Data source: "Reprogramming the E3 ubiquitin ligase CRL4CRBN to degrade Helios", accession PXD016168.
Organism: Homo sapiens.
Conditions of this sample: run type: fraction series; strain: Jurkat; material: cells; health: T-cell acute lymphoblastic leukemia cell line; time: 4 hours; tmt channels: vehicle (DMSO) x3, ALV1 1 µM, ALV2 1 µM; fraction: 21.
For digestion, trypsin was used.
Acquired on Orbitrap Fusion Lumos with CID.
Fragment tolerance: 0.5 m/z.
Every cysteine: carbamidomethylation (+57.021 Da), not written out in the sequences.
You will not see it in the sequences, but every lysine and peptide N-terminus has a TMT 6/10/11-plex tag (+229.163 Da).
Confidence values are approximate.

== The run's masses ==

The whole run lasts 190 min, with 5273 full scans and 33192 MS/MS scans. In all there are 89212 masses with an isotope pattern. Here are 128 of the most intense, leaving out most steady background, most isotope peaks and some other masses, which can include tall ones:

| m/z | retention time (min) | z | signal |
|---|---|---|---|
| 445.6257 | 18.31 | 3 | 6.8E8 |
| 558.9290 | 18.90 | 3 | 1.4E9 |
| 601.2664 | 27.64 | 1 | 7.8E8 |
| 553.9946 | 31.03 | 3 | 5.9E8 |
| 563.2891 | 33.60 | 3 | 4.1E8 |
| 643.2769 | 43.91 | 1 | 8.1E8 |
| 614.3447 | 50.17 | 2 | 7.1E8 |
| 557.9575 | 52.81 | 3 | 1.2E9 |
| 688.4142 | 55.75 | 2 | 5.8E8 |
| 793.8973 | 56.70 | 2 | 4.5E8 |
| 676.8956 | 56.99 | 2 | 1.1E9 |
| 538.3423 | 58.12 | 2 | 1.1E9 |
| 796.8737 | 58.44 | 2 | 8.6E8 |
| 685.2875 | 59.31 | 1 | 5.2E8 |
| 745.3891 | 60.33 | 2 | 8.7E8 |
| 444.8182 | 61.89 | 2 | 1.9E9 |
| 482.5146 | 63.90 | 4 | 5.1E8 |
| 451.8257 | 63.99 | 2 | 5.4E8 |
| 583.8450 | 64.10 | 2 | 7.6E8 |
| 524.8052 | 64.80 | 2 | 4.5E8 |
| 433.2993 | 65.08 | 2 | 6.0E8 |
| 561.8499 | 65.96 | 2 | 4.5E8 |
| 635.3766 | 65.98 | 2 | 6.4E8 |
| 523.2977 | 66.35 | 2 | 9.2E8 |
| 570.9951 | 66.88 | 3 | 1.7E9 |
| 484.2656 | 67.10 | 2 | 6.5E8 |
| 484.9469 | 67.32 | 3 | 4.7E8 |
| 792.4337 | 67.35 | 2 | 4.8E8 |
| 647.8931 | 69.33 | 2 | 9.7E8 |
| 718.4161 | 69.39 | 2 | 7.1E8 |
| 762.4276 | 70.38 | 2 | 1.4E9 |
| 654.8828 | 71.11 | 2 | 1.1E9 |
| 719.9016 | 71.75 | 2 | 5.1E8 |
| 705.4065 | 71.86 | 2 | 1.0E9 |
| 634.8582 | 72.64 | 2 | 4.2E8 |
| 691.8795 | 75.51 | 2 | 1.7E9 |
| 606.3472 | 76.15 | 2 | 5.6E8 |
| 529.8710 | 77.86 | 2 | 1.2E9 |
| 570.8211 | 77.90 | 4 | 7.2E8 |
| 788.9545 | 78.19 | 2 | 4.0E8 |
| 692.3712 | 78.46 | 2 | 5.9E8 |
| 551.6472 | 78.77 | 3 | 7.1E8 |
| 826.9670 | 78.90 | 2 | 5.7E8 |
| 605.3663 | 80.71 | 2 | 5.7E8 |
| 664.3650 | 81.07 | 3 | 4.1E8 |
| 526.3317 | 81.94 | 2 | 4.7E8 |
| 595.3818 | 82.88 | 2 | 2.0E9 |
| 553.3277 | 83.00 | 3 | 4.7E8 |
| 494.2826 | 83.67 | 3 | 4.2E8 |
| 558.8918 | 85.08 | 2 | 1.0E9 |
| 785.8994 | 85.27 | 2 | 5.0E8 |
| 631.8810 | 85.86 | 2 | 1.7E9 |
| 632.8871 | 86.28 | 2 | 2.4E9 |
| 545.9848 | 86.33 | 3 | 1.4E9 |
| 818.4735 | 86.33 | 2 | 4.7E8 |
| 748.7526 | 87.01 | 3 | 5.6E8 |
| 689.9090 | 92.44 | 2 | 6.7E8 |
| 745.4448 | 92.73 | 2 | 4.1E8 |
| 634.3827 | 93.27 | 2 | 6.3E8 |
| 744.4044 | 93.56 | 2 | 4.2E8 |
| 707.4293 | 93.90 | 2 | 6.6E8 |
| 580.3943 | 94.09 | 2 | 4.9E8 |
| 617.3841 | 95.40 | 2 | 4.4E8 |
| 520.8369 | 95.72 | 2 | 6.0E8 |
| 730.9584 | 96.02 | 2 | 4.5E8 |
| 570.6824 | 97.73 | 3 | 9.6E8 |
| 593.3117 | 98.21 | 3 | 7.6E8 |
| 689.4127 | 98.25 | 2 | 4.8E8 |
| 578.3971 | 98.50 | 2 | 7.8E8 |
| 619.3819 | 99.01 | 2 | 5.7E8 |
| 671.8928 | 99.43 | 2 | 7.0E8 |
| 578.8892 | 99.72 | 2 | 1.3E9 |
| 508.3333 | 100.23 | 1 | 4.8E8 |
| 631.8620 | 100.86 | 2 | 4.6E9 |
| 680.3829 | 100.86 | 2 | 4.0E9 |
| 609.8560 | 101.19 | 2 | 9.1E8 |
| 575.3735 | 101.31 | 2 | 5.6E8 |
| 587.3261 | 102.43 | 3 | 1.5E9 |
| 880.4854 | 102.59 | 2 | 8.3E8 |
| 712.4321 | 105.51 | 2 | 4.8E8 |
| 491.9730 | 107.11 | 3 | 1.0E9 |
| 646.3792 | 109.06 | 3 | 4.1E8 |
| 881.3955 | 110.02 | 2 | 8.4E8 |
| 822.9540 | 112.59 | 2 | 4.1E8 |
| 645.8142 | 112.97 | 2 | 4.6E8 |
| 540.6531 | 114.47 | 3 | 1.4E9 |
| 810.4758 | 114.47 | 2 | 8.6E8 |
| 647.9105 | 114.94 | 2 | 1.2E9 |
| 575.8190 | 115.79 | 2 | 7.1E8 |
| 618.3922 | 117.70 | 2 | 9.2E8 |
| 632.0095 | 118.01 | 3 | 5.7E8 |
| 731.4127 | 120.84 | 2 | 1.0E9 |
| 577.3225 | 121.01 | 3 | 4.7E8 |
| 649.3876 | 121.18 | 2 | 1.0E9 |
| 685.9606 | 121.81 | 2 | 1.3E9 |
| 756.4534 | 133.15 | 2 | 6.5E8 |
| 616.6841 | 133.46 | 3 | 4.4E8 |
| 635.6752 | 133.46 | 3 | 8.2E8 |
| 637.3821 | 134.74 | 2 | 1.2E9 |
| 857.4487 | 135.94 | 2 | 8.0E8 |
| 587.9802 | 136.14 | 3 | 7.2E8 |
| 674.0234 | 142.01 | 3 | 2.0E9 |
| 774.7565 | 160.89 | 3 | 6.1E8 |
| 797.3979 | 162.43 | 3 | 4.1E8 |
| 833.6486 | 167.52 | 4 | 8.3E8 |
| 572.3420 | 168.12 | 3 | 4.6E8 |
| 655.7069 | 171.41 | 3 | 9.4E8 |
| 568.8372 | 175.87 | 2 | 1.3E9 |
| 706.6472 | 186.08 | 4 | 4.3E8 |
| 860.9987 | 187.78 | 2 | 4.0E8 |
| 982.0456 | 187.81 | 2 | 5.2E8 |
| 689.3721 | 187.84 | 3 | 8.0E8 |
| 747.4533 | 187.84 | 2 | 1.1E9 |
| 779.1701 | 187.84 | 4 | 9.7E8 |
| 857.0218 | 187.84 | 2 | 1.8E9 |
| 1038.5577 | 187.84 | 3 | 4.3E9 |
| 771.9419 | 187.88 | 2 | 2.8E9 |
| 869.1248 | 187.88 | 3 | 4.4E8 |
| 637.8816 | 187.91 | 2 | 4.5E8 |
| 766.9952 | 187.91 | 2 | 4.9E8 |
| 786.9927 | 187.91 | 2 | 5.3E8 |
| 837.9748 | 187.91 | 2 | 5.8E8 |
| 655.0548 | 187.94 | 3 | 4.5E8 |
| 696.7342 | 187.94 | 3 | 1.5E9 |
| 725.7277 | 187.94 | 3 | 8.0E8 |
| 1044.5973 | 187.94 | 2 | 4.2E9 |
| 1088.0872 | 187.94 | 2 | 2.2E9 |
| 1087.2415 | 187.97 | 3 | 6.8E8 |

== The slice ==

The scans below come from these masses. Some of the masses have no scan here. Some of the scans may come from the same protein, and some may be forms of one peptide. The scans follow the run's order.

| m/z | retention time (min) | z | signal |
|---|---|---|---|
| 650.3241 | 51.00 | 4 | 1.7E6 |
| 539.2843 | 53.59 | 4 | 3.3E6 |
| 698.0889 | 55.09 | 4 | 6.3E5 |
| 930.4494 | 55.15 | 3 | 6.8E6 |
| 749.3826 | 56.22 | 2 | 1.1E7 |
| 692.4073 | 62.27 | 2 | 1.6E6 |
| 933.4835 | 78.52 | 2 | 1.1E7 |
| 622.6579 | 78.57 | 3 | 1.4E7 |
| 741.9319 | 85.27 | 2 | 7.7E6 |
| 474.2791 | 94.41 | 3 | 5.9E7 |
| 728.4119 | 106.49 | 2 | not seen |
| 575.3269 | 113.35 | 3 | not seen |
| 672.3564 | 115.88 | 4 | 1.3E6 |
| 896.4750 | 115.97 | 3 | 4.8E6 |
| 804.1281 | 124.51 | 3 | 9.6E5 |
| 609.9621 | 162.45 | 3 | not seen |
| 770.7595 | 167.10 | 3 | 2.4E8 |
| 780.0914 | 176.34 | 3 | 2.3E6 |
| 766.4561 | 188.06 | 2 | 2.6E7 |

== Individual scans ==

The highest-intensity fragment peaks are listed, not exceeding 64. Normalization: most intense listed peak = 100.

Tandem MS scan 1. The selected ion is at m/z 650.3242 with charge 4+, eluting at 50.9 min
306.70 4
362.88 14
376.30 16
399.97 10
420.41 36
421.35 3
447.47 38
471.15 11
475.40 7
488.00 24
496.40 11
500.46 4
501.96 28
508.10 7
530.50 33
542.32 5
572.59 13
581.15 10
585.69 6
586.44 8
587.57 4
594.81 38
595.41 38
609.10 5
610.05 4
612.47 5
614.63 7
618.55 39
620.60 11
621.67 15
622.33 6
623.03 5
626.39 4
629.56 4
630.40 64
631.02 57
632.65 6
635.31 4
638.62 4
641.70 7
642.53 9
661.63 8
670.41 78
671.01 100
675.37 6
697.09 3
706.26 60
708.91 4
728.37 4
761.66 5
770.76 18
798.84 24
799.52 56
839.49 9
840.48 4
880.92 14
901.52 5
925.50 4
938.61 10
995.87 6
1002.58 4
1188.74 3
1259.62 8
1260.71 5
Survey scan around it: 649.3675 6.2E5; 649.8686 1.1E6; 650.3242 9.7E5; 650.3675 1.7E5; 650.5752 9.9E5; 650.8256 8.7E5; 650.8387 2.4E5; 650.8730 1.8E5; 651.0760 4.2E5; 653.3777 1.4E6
Peaks accounted for: 376.30 = y1; 475.40 = y2; 612.47 = y3; 399.97 = y5^2; 572.59 = y8^2; 670.41 = y10^2; 447.47 = y10^3; 706.26 = y11^2; 471.15 = y11^3; 770.76 = y12^2; 880.92 = y14^2; 995.87 = y16^2; 496.40 = b2; 362.88 = b4^2; 839.49 = b5; 420.41 = b5^2; 1002.58 = b6; 501.96 = b6^2; 530.50 = b7^2; 1188.74 = b8; 594.81 = b8^2; 1259.62 = b9; 630.40 = b9^2; 728.37 = b11^2; 661.63 = y10-H2O^2; 621.67 = b9-H2O^2 or y9^2; 798.84 = y13^2 or y5; 840.48 = b5 isotope; 1260.71 = b9 isotope
Leading candidate: EHLDDYGEAPVETDGEHVK
Conf.: 0.99

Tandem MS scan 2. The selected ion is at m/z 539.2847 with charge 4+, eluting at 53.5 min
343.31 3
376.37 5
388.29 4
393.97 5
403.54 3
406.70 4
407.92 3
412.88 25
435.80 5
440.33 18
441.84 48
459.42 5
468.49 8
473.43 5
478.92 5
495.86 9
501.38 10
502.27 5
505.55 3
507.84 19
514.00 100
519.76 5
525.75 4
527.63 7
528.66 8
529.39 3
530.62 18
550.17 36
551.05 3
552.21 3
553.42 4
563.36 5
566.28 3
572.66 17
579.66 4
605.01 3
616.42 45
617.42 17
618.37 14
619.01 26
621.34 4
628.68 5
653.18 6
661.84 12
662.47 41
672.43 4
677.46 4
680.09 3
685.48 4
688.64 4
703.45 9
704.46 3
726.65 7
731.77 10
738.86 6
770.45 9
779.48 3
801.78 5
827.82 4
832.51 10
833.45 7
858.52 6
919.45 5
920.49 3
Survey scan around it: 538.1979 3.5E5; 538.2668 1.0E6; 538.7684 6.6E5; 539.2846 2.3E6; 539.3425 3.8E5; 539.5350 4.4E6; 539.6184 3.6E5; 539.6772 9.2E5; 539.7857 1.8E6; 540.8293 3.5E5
Peaks accounted for: 343.31 = y3; 440.33 = y4; 553.42 = y5; 779.48 = y7; 550.17 = y9^2; 412.88 = y10^3; 661.84 = y11^2; 441.84 = y11^3; 514.00 = y13^3; 388.29 = b2; 501.38 = b3; 616.42 = b4; 703.45 = b5; 832.51 = b6; 919.45 = b7; 572.66 = b13^3; 473.43 = a3; 617.42 = b4 isotope; 704.46 = b5 isotope; 833.45 = b6 isotope; 920.49 = b7 isotope
Leading candidate: TGLDSESHYRPELPAPR
Conf.: 0.99

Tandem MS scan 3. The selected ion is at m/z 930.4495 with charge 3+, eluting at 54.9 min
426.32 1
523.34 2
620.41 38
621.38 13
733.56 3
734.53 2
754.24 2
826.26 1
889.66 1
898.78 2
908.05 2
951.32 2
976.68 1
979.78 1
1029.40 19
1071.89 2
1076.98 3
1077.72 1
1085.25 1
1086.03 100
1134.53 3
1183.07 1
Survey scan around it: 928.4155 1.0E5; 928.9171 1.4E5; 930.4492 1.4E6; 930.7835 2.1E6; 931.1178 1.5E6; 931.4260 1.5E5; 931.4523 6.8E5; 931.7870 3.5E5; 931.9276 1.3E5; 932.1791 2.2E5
Peaks accounted for: 426.32 = y4; 523.34 = y5; 620.41 = y6; 733.56 = y7; 889.66 = y9; 976.68 = y10; 1029.40 = b18^2; 621.38 = y6 isotope; 734.53 = y7 isotope
Leading candidate: HAASYSSDSENQGSYSGVIPPPPGR
Conf.: 0.90

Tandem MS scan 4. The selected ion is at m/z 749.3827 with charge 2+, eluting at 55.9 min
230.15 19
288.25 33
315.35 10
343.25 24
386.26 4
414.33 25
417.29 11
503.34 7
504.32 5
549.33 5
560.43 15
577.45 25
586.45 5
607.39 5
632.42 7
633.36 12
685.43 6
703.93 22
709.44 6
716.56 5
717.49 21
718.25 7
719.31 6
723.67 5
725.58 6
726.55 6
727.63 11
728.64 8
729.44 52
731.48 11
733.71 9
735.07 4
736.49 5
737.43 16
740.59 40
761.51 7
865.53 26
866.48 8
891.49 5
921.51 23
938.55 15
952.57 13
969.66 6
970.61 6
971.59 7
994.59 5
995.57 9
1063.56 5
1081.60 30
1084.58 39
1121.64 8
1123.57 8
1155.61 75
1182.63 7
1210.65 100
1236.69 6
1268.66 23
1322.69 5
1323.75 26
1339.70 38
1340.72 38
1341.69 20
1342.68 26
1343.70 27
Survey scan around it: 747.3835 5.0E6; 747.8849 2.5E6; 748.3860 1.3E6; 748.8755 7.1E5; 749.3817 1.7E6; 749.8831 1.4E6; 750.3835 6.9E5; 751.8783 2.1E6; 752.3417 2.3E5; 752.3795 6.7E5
Peaks accounted for: 288.25 = y2; 417.29 = y3; 633.36 = y5; 761.51 = y6; 921.51 = y7; 1084.58 = y8; 1155.61 = y9; 343.25 = b1; 414.33 = b2; 577.45 = b3; 737.43 = b4; 865.53 = b5; 952.57 = b6; 1081.60 = b7; 1210.65 = b8; 1323.75 = b9; 560.43 = b3-NH3; 1063.56 = b7-H2O; 315.35 = a1; 386.26 = a2; 549.33 = a3; 709.44 = a4; 1182.63 = a8; 740.59 = prec-H2O^2; 866.48 = b5 isotope
Leading candidate: LAYCQSEELR
Conf.: 0.99

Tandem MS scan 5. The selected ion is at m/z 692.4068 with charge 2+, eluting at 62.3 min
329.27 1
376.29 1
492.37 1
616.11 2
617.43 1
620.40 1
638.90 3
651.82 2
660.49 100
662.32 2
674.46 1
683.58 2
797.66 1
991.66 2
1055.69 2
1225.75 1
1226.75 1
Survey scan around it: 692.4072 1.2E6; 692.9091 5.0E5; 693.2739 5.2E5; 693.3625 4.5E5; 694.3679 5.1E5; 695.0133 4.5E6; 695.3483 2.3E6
Peaks accounted for: 376.29 = y1; 617.43 = y3; 1055.69 = y6; 329.27 = b1; 492.37 = b2; 620.40 = b3; 683.58 = prec-H2O^2
Leading candidate: VYQM(+15.99)LQK
Conf.: 0.90

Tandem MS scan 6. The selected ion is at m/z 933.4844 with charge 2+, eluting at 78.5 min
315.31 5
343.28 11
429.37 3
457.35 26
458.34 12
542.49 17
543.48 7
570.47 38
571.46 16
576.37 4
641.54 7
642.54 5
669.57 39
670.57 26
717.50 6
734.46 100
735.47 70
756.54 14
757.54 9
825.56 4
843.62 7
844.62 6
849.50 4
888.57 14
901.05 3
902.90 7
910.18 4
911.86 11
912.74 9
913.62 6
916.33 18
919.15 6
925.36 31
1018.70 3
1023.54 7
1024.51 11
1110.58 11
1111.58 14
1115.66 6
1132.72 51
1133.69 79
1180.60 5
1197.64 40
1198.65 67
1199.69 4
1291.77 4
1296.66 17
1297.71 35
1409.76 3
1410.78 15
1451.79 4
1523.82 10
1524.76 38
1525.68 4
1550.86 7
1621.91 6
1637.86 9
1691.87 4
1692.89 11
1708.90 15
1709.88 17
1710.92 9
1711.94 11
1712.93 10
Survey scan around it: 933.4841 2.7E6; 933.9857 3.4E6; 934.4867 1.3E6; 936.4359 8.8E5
Peaks accounted for: 576.37 = y5; 734.46 = y7; 849.50 = y8; 1023.54 = y10; 1110.58 = y11; 1197.64 = y12; 1296.66 = y13; 1409.76 = y14; 1523.82 = y15; 343.28 = b1; 457.35 = b2; 570.47 = b3; 669.57 = b4; 756.54 = b5; 843.62 = b6; 1132.72 = b9; 1691.87 = b15; 717.50 = y7-NH3; 1180.60 = y12-NH3; 825.56 = b6-H2O; 1115.66 = b9-NH3; 315.31 = a1; 429.37 = a2; 542.49 = a3; 641.54 = a4; 925.36 = prec-NH3^2; 571.46 = b3 isotope
Leading candidate: LNLVSSSSDGTCVAAR
Conf.: 0.99

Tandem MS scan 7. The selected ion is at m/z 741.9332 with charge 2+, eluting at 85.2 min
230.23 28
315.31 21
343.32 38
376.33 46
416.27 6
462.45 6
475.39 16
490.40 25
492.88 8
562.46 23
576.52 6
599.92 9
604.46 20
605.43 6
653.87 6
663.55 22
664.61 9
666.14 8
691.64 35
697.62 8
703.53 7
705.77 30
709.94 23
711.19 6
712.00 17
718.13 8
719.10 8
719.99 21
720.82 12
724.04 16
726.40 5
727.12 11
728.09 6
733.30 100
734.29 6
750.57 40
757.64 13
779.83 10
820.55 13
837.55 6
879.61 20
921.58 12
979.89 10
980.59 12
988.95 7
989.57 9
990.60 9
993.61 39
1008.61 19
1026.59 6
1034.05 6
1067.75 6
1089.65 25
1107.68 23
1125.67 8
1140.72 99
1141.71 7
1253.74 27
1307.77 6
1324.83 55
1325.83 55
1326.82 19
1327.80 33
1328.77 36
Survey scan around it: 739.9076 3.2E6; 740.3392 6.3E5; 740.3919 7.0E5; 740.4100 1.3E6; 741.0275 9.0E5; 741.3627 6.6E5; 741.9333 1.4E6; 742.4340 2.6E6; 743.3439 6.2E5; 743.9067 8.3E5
Peaks accounted for: 376.33 = y1; 475.39 = y2; 562.46 = y3; 663.55 = y4; 750.57 = y5; 879.61 = y6; 993.61 = y7; 1140.72 = y8; 343.32 = b1; 490.40 = b2; 604.46 = b3; 820.55 = b5; 921.58 = b6; 1008.61 = b7; 1107.68 = b8; 1089.65 = b8-H2O; 315.31 = a1; 462.45 = a2; 576.52 = a3; 980.59 = a7; 733.30 = prec-H2O^2; 605.43 = b3 isotope; 664.61 = y4 isotope; 1141.71 = y8 isotope
Leading candidate: IFNESTSVK
Conf.: 0.99

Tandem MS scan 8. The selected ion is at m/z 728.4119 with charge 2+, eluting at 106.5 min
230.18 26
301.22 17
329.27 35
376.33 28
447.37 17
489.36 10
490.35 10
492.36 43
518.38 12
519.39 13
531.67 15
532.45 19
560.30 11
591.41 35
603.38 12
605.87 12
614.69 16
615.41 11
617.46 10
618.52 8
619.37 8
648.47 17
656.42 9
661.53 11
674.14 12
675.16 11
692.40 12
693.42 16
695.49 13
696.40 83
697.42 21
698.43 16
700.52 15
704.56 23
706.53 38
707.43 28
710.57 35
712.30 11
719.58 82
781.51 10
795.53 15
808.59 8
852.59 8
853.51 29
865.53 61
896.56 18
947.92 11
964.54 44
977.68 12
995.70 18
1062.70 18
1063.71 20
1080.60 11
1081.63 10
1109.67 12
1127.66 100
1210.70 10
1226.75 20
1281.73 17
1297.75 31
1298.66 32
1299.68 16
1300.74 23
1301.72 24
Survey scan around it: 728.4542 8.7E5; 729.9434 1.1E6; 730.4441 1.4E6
Peaks accounted for: 560.30 = y5; 661.53 = y6; 808.59 = y7; 865.53 = y8; 964.54 = y9; 1127.66 = y10; 329.27 = b1; 492.36 = b2; 591.41 = b3; 648.47 = b4; 795.53 = b5; 896.56 = b6; 995.70 = b7; 1109.67 = b8; 1210.70 = b9; 1281.73 = b10; 977.68 = b7-H2O; 301.22 = a1; 719.58 = prec-H2O^2
Leading candidate: VYVGFTVNTAR
Conf.: 0.99

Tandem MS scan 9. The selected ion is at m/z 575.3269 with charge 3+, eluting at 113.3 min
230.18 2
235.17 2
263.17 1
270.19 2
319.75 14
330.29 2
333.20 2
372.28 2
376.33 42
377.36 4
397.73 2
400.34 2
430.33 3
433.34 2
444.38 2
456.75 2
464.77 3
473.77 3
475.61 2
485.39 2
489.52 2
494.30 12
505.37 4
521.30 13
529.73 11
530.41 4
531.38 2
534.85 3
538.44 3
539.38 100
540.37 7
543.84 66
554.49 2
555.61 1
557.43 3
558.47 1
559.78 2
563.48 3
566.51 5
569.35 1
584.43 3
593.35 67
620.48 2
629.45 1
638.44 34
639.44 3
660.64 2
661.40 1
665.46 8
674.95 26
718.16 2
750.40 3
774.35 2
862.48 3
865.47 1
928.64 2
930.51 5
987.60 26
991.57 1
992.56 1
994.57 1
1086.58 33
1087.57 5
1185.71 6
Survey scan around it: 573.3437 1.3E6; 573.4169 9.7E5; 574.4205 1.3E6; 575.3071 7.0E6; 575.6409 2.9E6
Peaks accounted for: 376.33 = y1; 505.37 = y2; 665.46 = y3; 539.38 = y7^2; 430.33 = b7^2; 473.77 = b8^2; 674.95 = b11^2; 464.77 = b8-H2O^2; 521.30 = b9-H2O^2; 377.36 = y1 isotope
Leading candidate: SSGVSVLSLCEK
Conf.: 0.99

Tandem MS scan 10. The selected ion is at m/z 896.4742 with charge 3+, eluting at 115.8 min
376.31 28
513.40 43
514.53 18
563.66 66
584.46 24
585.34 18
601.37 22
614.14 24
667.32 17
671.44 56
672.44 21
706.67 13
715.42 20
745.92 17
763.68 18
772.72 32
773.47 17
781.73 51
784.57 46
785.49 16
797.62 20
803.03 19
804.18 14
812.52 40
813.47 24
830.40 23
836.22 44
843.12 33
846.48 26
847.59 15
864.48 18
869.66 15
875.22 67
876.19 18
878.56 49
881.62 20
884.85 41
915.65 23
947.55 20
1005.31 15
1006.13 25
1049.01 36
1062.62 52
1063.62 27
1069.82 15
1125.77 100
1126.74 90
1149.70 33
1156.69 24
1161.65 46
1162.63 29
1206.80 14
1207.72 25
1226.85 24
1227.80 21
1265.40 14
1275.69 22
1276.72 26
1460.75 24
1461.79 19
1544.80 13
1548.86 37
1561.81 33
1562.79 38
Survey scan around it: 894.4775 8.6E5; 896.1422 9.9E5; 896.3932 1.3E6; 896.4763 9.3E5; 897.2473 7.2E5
Peaks accounted for: 376.31 = y1; 513.40 = y2; 584.46 = y3; 671.44 = y4; 784.57 = y5; 915.65 = y6; 1125.77 = y8; 563.66 = y8^2; 1226.85 = y9; 614.14 = y9^2; 706.67 = y11^2; 763.68 = y12^2; 601.37 = b4; 715.42 = b5; 846.48 = b6; 947.55 = b7; 1062.62 = b8; 1161.65 = b9; 1275.69 = b10; 1460.75 = b12; 1561.81 = b13; 781.73 = b13^2; 830.40 = b14^2; 1544.80 = b13-NH3; 772.72 = b13-H2O^2; 514.53 = y2 isotope; 672.44 = y4 isotope; 785.49 = y5 isotope; 847.59 = b6 isotope; 1063.62 = b8 isotope; 1126.74 = y8 isotope; 1162.63 = b9 isotope; 1227.80 = y9 isotope; 1461.79 = b12 isotope; 1562.79 = b13 isotope
Leading candidate: GQSVNMTDVNGQTPLMLSAHK selected as M+1
Conf.: 0.55
Not ruled out: GQSVNMTDVN(+0.98)GQTPLMLSAHK 0.40

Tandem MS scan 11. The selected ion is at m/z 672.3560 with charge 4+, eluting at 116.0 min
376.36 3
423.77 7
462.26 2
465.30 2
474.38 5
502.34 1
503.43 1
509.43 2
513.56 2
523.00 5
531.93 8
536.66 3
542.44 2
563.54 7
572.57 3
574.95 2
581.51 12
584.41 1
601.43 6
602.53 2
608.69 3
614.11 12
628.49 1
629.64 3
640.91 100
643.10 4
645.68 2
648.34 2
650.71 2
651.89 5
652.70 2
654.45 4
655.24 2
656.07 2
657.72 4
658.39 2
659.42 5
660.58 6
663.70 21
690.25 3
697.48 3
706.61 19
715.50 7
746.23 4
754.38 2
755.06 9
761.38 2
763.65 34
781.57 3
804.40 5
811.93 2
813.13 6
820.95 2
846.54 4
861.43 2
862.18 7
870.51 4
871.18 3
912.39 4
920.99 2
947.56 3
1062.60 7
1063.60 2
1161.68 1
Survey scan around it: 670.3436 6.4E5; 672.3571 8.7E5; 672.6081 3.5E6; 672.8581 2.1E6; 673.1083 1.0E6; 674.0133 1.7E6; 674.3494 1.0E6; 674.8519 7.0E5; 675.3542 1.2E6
Peaks accounted for: 376.36 = y1; 614.11 = y9^2; 706.61 = y11^2; 763.65 = y12^2; 813.13 = y13^2; 870.51 = y14^2; 920.99 = y15^2; 601.43 = b4; 715.50 = b5; 846.54 = b6; 947.56 = b7; 1062.60 = b8; 581.51 = b9^2; 781.57 = b13^2; 654.45 = y4-NH3; 602.53 = b4 isotope; 1063.60 = b8 isotope
Leading candidate: GQSVNMTDVNGQTPLMLSAHK
Conf.: 0.99

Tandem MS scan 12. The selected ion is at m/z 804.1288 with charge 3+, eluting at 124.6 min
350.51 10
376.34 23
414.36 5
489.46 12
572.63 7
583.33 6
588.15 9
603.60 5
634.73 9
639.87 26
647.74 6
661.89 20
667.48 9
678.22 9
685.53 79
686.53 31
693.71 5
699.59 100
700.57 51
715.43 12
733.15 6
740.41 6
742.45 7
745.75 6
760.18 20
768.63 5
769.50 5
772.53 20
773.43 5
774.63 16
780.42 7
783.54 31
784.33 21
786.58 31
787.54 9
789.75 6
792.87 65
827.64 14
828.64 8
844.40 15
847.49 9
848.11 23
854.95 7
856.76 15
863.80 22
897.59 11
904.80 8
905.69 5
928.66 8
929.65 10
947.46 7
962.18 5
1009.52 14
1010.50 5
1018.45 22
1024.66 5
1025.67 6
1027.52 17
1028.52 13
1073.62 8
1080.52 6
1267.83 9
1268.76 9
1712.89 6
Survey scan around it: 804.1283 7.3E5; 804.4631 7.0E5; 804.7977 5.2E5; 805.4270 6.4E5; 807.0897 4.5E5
Peaks accounted for: 376.34 = y1; 489.46 = y2; 699.59 = y4; 350.51 = y4^2; 827.64 = y5; 414.36 = y5^2; 928.66 = y6; 693.71 = y10^2; 863.80 = y13^2; 685.53 = b4; 897.59 = b6; 1025.67 = b7; 1267.83 = b9; 634.73 = b9^2; 678.22 = b10^2; 792.87 = b12^2; 856.76 = b13^2; 1018.45 = b16^2; 667.48 = b4-H2O; 733.15 = b11-H2O^2; 783.54 = b12-H2O^2; 847.49 = b13-H2O^2; 686.53 = b4 isotope; 700.57 = y4 isotope; 828.64 = y5 isotope
Leading candidate: IQTLPN(+0.98)QNQSQTQPLLK
Conf.: 0.65
Not ruled out: IQTLPNQN(+0.98)QSQTQPLLK 0.15; IQTLPNQNQ(+0.98)SQTQPLLK 0.05; IQTLPNQ(+0.98)NQSQTQPLLK 0.05

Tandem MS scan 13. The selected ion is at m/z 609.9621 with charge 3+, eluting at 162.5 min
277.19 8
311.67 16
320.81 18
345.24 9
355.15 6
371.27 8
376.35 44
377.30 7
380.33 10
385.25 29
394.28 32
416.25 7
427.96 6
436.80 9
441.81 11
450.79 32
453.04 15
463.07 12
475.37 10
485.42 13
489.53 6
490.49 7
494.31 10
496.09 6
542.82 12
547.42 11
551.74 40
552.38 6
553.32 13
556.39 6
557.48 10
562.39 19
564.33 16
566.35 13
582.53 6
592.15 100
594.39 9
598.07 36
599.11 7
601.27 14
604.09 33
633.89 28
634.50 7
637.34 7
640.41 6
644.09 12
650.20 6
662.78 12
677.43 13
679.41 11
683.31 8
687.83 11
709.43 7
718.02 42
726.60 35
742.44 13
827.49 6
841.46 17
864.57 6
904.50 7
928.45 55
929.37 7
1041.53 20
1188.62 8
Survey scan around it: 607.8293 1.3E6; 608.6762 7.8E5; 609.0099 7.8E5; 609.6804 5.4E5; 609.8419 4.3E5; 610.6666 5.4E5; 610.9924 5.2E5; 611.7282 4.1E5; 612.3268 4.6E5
Peaks accounted for: 841.46 = y6; 928.45 = y7; 1041.53 = y8; 1188.62 = y9; 742.44 = y12^2; 345.24 = b1; 416.25 = b2; 553.32 = b3; 277.19 = b3^2; 640.41 = b4; 320.81 = b4^2; 394.28 = b5^2; 450.79 = b6^2; 494.31 = b7^2; 551.74 = b8^2; 827.49 = b12^2; 709.43 = y5-NH3; 441.81 = b6-H2O^2; 485.42 = b7-H2O^2; 542.82 = b8-H2O^2; 679.41 = b10-H2O^2; 604.09 = prec-H2O^3; 929.37 = y7 isotope
Leading candidate: DAHSFLSDICMFR
Conf.: 0.99

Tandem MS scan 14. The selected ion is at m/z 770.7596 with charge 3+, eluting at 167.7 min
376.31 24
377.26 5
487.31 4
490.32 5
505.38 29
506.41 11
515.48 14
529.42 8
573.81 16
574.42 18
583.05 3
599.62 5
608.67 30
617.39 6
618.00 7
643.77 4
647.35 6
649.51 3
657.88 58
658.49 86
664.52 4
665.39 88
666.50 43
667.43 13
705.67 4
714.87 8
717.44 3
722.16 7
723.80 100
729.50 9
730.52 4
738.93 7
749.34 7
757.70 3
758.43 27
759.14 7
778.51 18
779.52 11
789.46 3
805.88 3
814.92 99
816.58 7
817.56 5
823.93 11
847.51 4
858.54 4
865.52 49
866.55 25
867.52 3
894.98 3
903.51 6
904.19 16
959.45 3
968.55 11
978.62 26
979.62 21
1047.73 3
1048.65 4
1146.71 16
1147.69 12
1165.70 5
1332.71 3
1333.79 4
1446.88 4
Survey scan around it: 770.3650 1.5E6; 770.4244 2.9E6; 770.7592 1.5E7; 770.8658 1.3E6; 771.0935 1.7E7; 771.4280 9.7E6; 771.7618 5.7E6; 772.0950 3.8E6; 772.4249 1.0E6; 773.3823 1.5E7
Relative to scan 9, the neutral mass is about 586.30 Da heavier. Recurring here: scan 9's y1, y2 and y3. Moved by the same mass, divided by the ion's charge: that scan's b7^2 to 723.80 (b13^2 here).
Peaks accounted for: 376.31 = y1; 505.38 = y2; 665.39 = y3; 778.51 = y4; 865.52 = y5; 978.62 = y6; 583.05 = y8^2; 529.42 = b3; 658.49 = b4; 729.50 = b5; 816.58 = b6; 903.51 = b7; 1047.73 = b9; 1146.71 = b10; 573.81 = b10^2; 617.39 = b11^2; 1332.71 = b12; 723.80 = b13^2; 823.93 = b15^2; 487.31 = y2-H2O; 647.35 = y3-H2O; 847.51 = y5-H2O; 738.93 = y12-H2O^2; 515.48 = b9-H2O^2; 608.67 = b11-H2O^2; 657.88 = b12-H2O^2; 377.26 = y1 isotope; 506.41 = y2 isotope; 666.50 = y3 isotope; 730.52 = b5 isotope; 779.52 = y4 isotope; 866.55 = y5 isotope
Leading candidate: SLVEASSSGVSVLSLCEK
Conf.: 0.99

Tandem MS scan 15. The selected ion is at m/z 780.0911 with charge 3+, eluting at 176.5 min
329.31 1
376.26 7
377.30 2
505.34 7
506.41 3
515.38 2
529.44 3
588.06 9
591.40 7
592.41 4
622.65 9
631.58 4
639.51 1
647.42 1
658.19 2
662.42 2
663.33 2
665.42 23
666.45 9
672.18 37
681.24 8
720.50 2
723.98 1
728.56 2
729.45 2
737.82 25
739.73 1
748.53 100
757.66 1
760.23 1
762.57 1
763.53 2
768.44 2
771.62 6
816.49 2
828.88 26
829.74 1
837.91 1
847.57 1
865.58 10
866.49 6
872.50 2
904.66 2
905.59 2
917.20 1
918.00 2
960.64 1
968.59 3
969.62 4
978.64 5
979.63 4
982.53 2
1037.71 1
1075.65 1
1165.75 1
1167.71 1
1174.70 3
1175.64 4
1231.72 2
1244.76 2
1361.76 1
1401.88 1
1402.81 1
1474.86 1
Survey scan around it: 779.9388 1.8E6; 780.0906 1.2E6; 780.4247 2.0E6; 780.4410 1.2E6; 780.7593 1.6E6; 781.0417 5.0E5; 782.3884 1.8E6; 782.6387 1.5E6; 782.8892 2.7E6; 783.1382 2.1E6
Peaks accounted for: 376.26 = y1; 505.34 = y2; 665.42 = y3; 865.58 = y5; 978.64 = y6; 905.59 = y15^2; 529.44 = b3; 1075.65 = b9; 1174.70 = b10; 588.06 = b10^2; 631.58 = b11^2; 681.24 = b12^2; 737.82 = b13^2; 622.65 = b11-H2O^2; 672.18 = b12-H2O^2; 728.56 = b13-H2O^2; 828.88 = b15-H2O^2 or b15-NH3^2; 377.30 = y1 isotope; 506.41 = y2 isotope; 666.45 = y3 isotope; 866.49 = y5 isotope; 979.63 = y6 isotope
Leading candidate: SLVEASS(+27.99)SGVSVLSLCEK
Conf.: 0.15
Not ruled out: SLVEASSS(+27.99)GVSVLSLCEK 0.15; anything else 0.70

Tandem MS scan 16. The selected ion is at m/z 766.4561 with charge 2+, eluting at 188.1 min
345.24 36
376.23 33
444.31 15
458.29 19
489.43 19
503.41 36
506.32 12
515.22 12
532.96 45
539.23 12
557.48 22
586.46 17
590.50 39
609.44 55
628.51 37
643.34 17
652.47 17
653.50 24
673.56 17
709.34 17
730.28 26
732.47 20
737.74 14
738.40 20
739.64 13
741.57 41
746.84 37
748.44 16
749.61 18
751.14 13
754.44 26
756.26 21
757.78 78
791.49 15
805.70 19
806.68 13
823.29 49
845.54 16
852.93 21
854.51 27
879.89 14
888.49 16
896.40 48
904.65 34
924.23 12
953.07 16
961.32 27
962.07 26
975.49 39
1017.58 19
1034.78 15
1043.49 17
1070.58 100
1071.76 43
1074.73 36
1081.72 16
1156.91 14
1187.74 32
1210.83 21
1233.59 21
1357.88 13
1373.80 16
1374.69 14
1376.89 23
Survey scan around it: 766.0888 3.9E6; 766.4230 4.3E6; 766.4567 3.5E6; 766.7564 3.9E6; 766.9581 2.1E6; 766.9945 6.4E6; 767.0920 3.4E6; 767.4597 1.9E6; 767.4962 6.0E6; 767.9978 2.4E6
Peaks accounted for: 791.49 = y6; 904.65 = y7; 975.49 = y8; 1074.73 = y9; 1187.74 = y10; 345.24 = b1; 458.29 = b2; 557.48 = b3; 628.51 = b4; 741.57 = b5; 854.51 = b6; 1081.72 = b8; 1210.83 = b9; 1357.88 = b10; 757.78 = prec-H2O^2
Leading candidate: DIVAIILNEFR
Conf.: 0.99

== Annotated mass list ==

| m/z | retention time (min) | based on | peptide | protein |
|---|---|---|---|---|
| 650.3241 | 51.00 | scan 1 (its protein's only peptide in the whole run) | EHLDDYGEAPVETDGEHVK | SKIL (rests on one peptide) |
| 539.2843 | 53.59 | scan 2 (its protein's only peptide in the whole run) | TGLDSESHYRPELPAPR | PIK3R2 (rests on one peptide) |
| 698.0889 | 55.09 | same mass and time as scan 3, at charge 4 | HAASYSSDSENQGSYSGVIPPPPGR | REPS1 |
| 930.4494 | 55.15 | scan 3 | HAASYSSDSENQGSYSGVIPPPPGR | REPS1 |
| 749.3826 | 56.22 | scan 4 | LAYCQSEELR | PRIM2 |
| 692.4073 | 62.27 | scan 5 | VYQM(+15.99)LQK | RIPK1 |
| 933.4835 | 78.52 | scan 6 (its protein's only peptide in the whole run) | LNLVSSSSDGTCVAAR | KANSL1 (rests on one peptide) |
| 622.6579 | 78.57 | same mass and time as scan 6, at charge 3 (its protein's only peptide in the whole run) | LNLVSSSSDGTCVAAR | KANSL1 (rests on one peptide) |
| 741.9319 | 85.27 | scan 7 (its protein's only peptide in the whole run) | IFNESTSVK | REXO1 (rests on one peptide) |
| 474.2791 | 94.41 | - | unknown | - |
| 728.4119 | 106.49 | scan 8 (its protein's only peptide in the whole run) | VYVGFTVNTAR | SLX1A (rests on one peptide) |
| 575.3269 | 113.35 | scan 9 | SSGVSVLSLCEK | PA2G4 |
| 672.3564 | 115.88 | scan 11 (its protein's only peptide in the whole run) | GQSVNMTDVNGQTPLMLSAHK | ZDHHC13 (rests on one peptide) |
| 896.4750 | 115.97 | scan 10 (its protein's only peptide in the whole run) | GQSVNMTDVNGQTPLMLSAHK selected as M+1 (uncertain) | ZDHHC13 (rests on one peptide) |
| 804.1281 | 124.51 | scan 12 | IQTLPN(+0.98)QNQSQTQPLLK (site uncertain) | CCAR1 |
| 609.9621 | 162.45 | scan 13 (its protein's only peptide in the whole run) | DAHSFLSDICMFR | WDR17 (rests on one peptide) |
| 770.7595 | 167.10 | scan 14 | SLVEASSSGVSVLSLCEK | PA2G4 |
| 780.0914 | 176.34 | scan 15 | SLVEASS(+27.99)SGVSVLSLCEK (only a guess) | PA2G4, if the peptide is right |
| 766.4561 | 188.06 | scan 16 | DIVAIILNEFR | PRIM2 |

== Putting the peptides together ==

- Scans 4 and 16: 2 peptides of DNA primase large subunit (PRIM2, P49643). These scans cover residues 108-117 and 213-223 of its 509 residues.
- Scans 9 and 14: 2 peptides of Proliferation-associated protein 2G4 (PA2G4, Q9UQ80). These scans cover residues 34-51 of its 394 residues. Scan 15 may belong here too.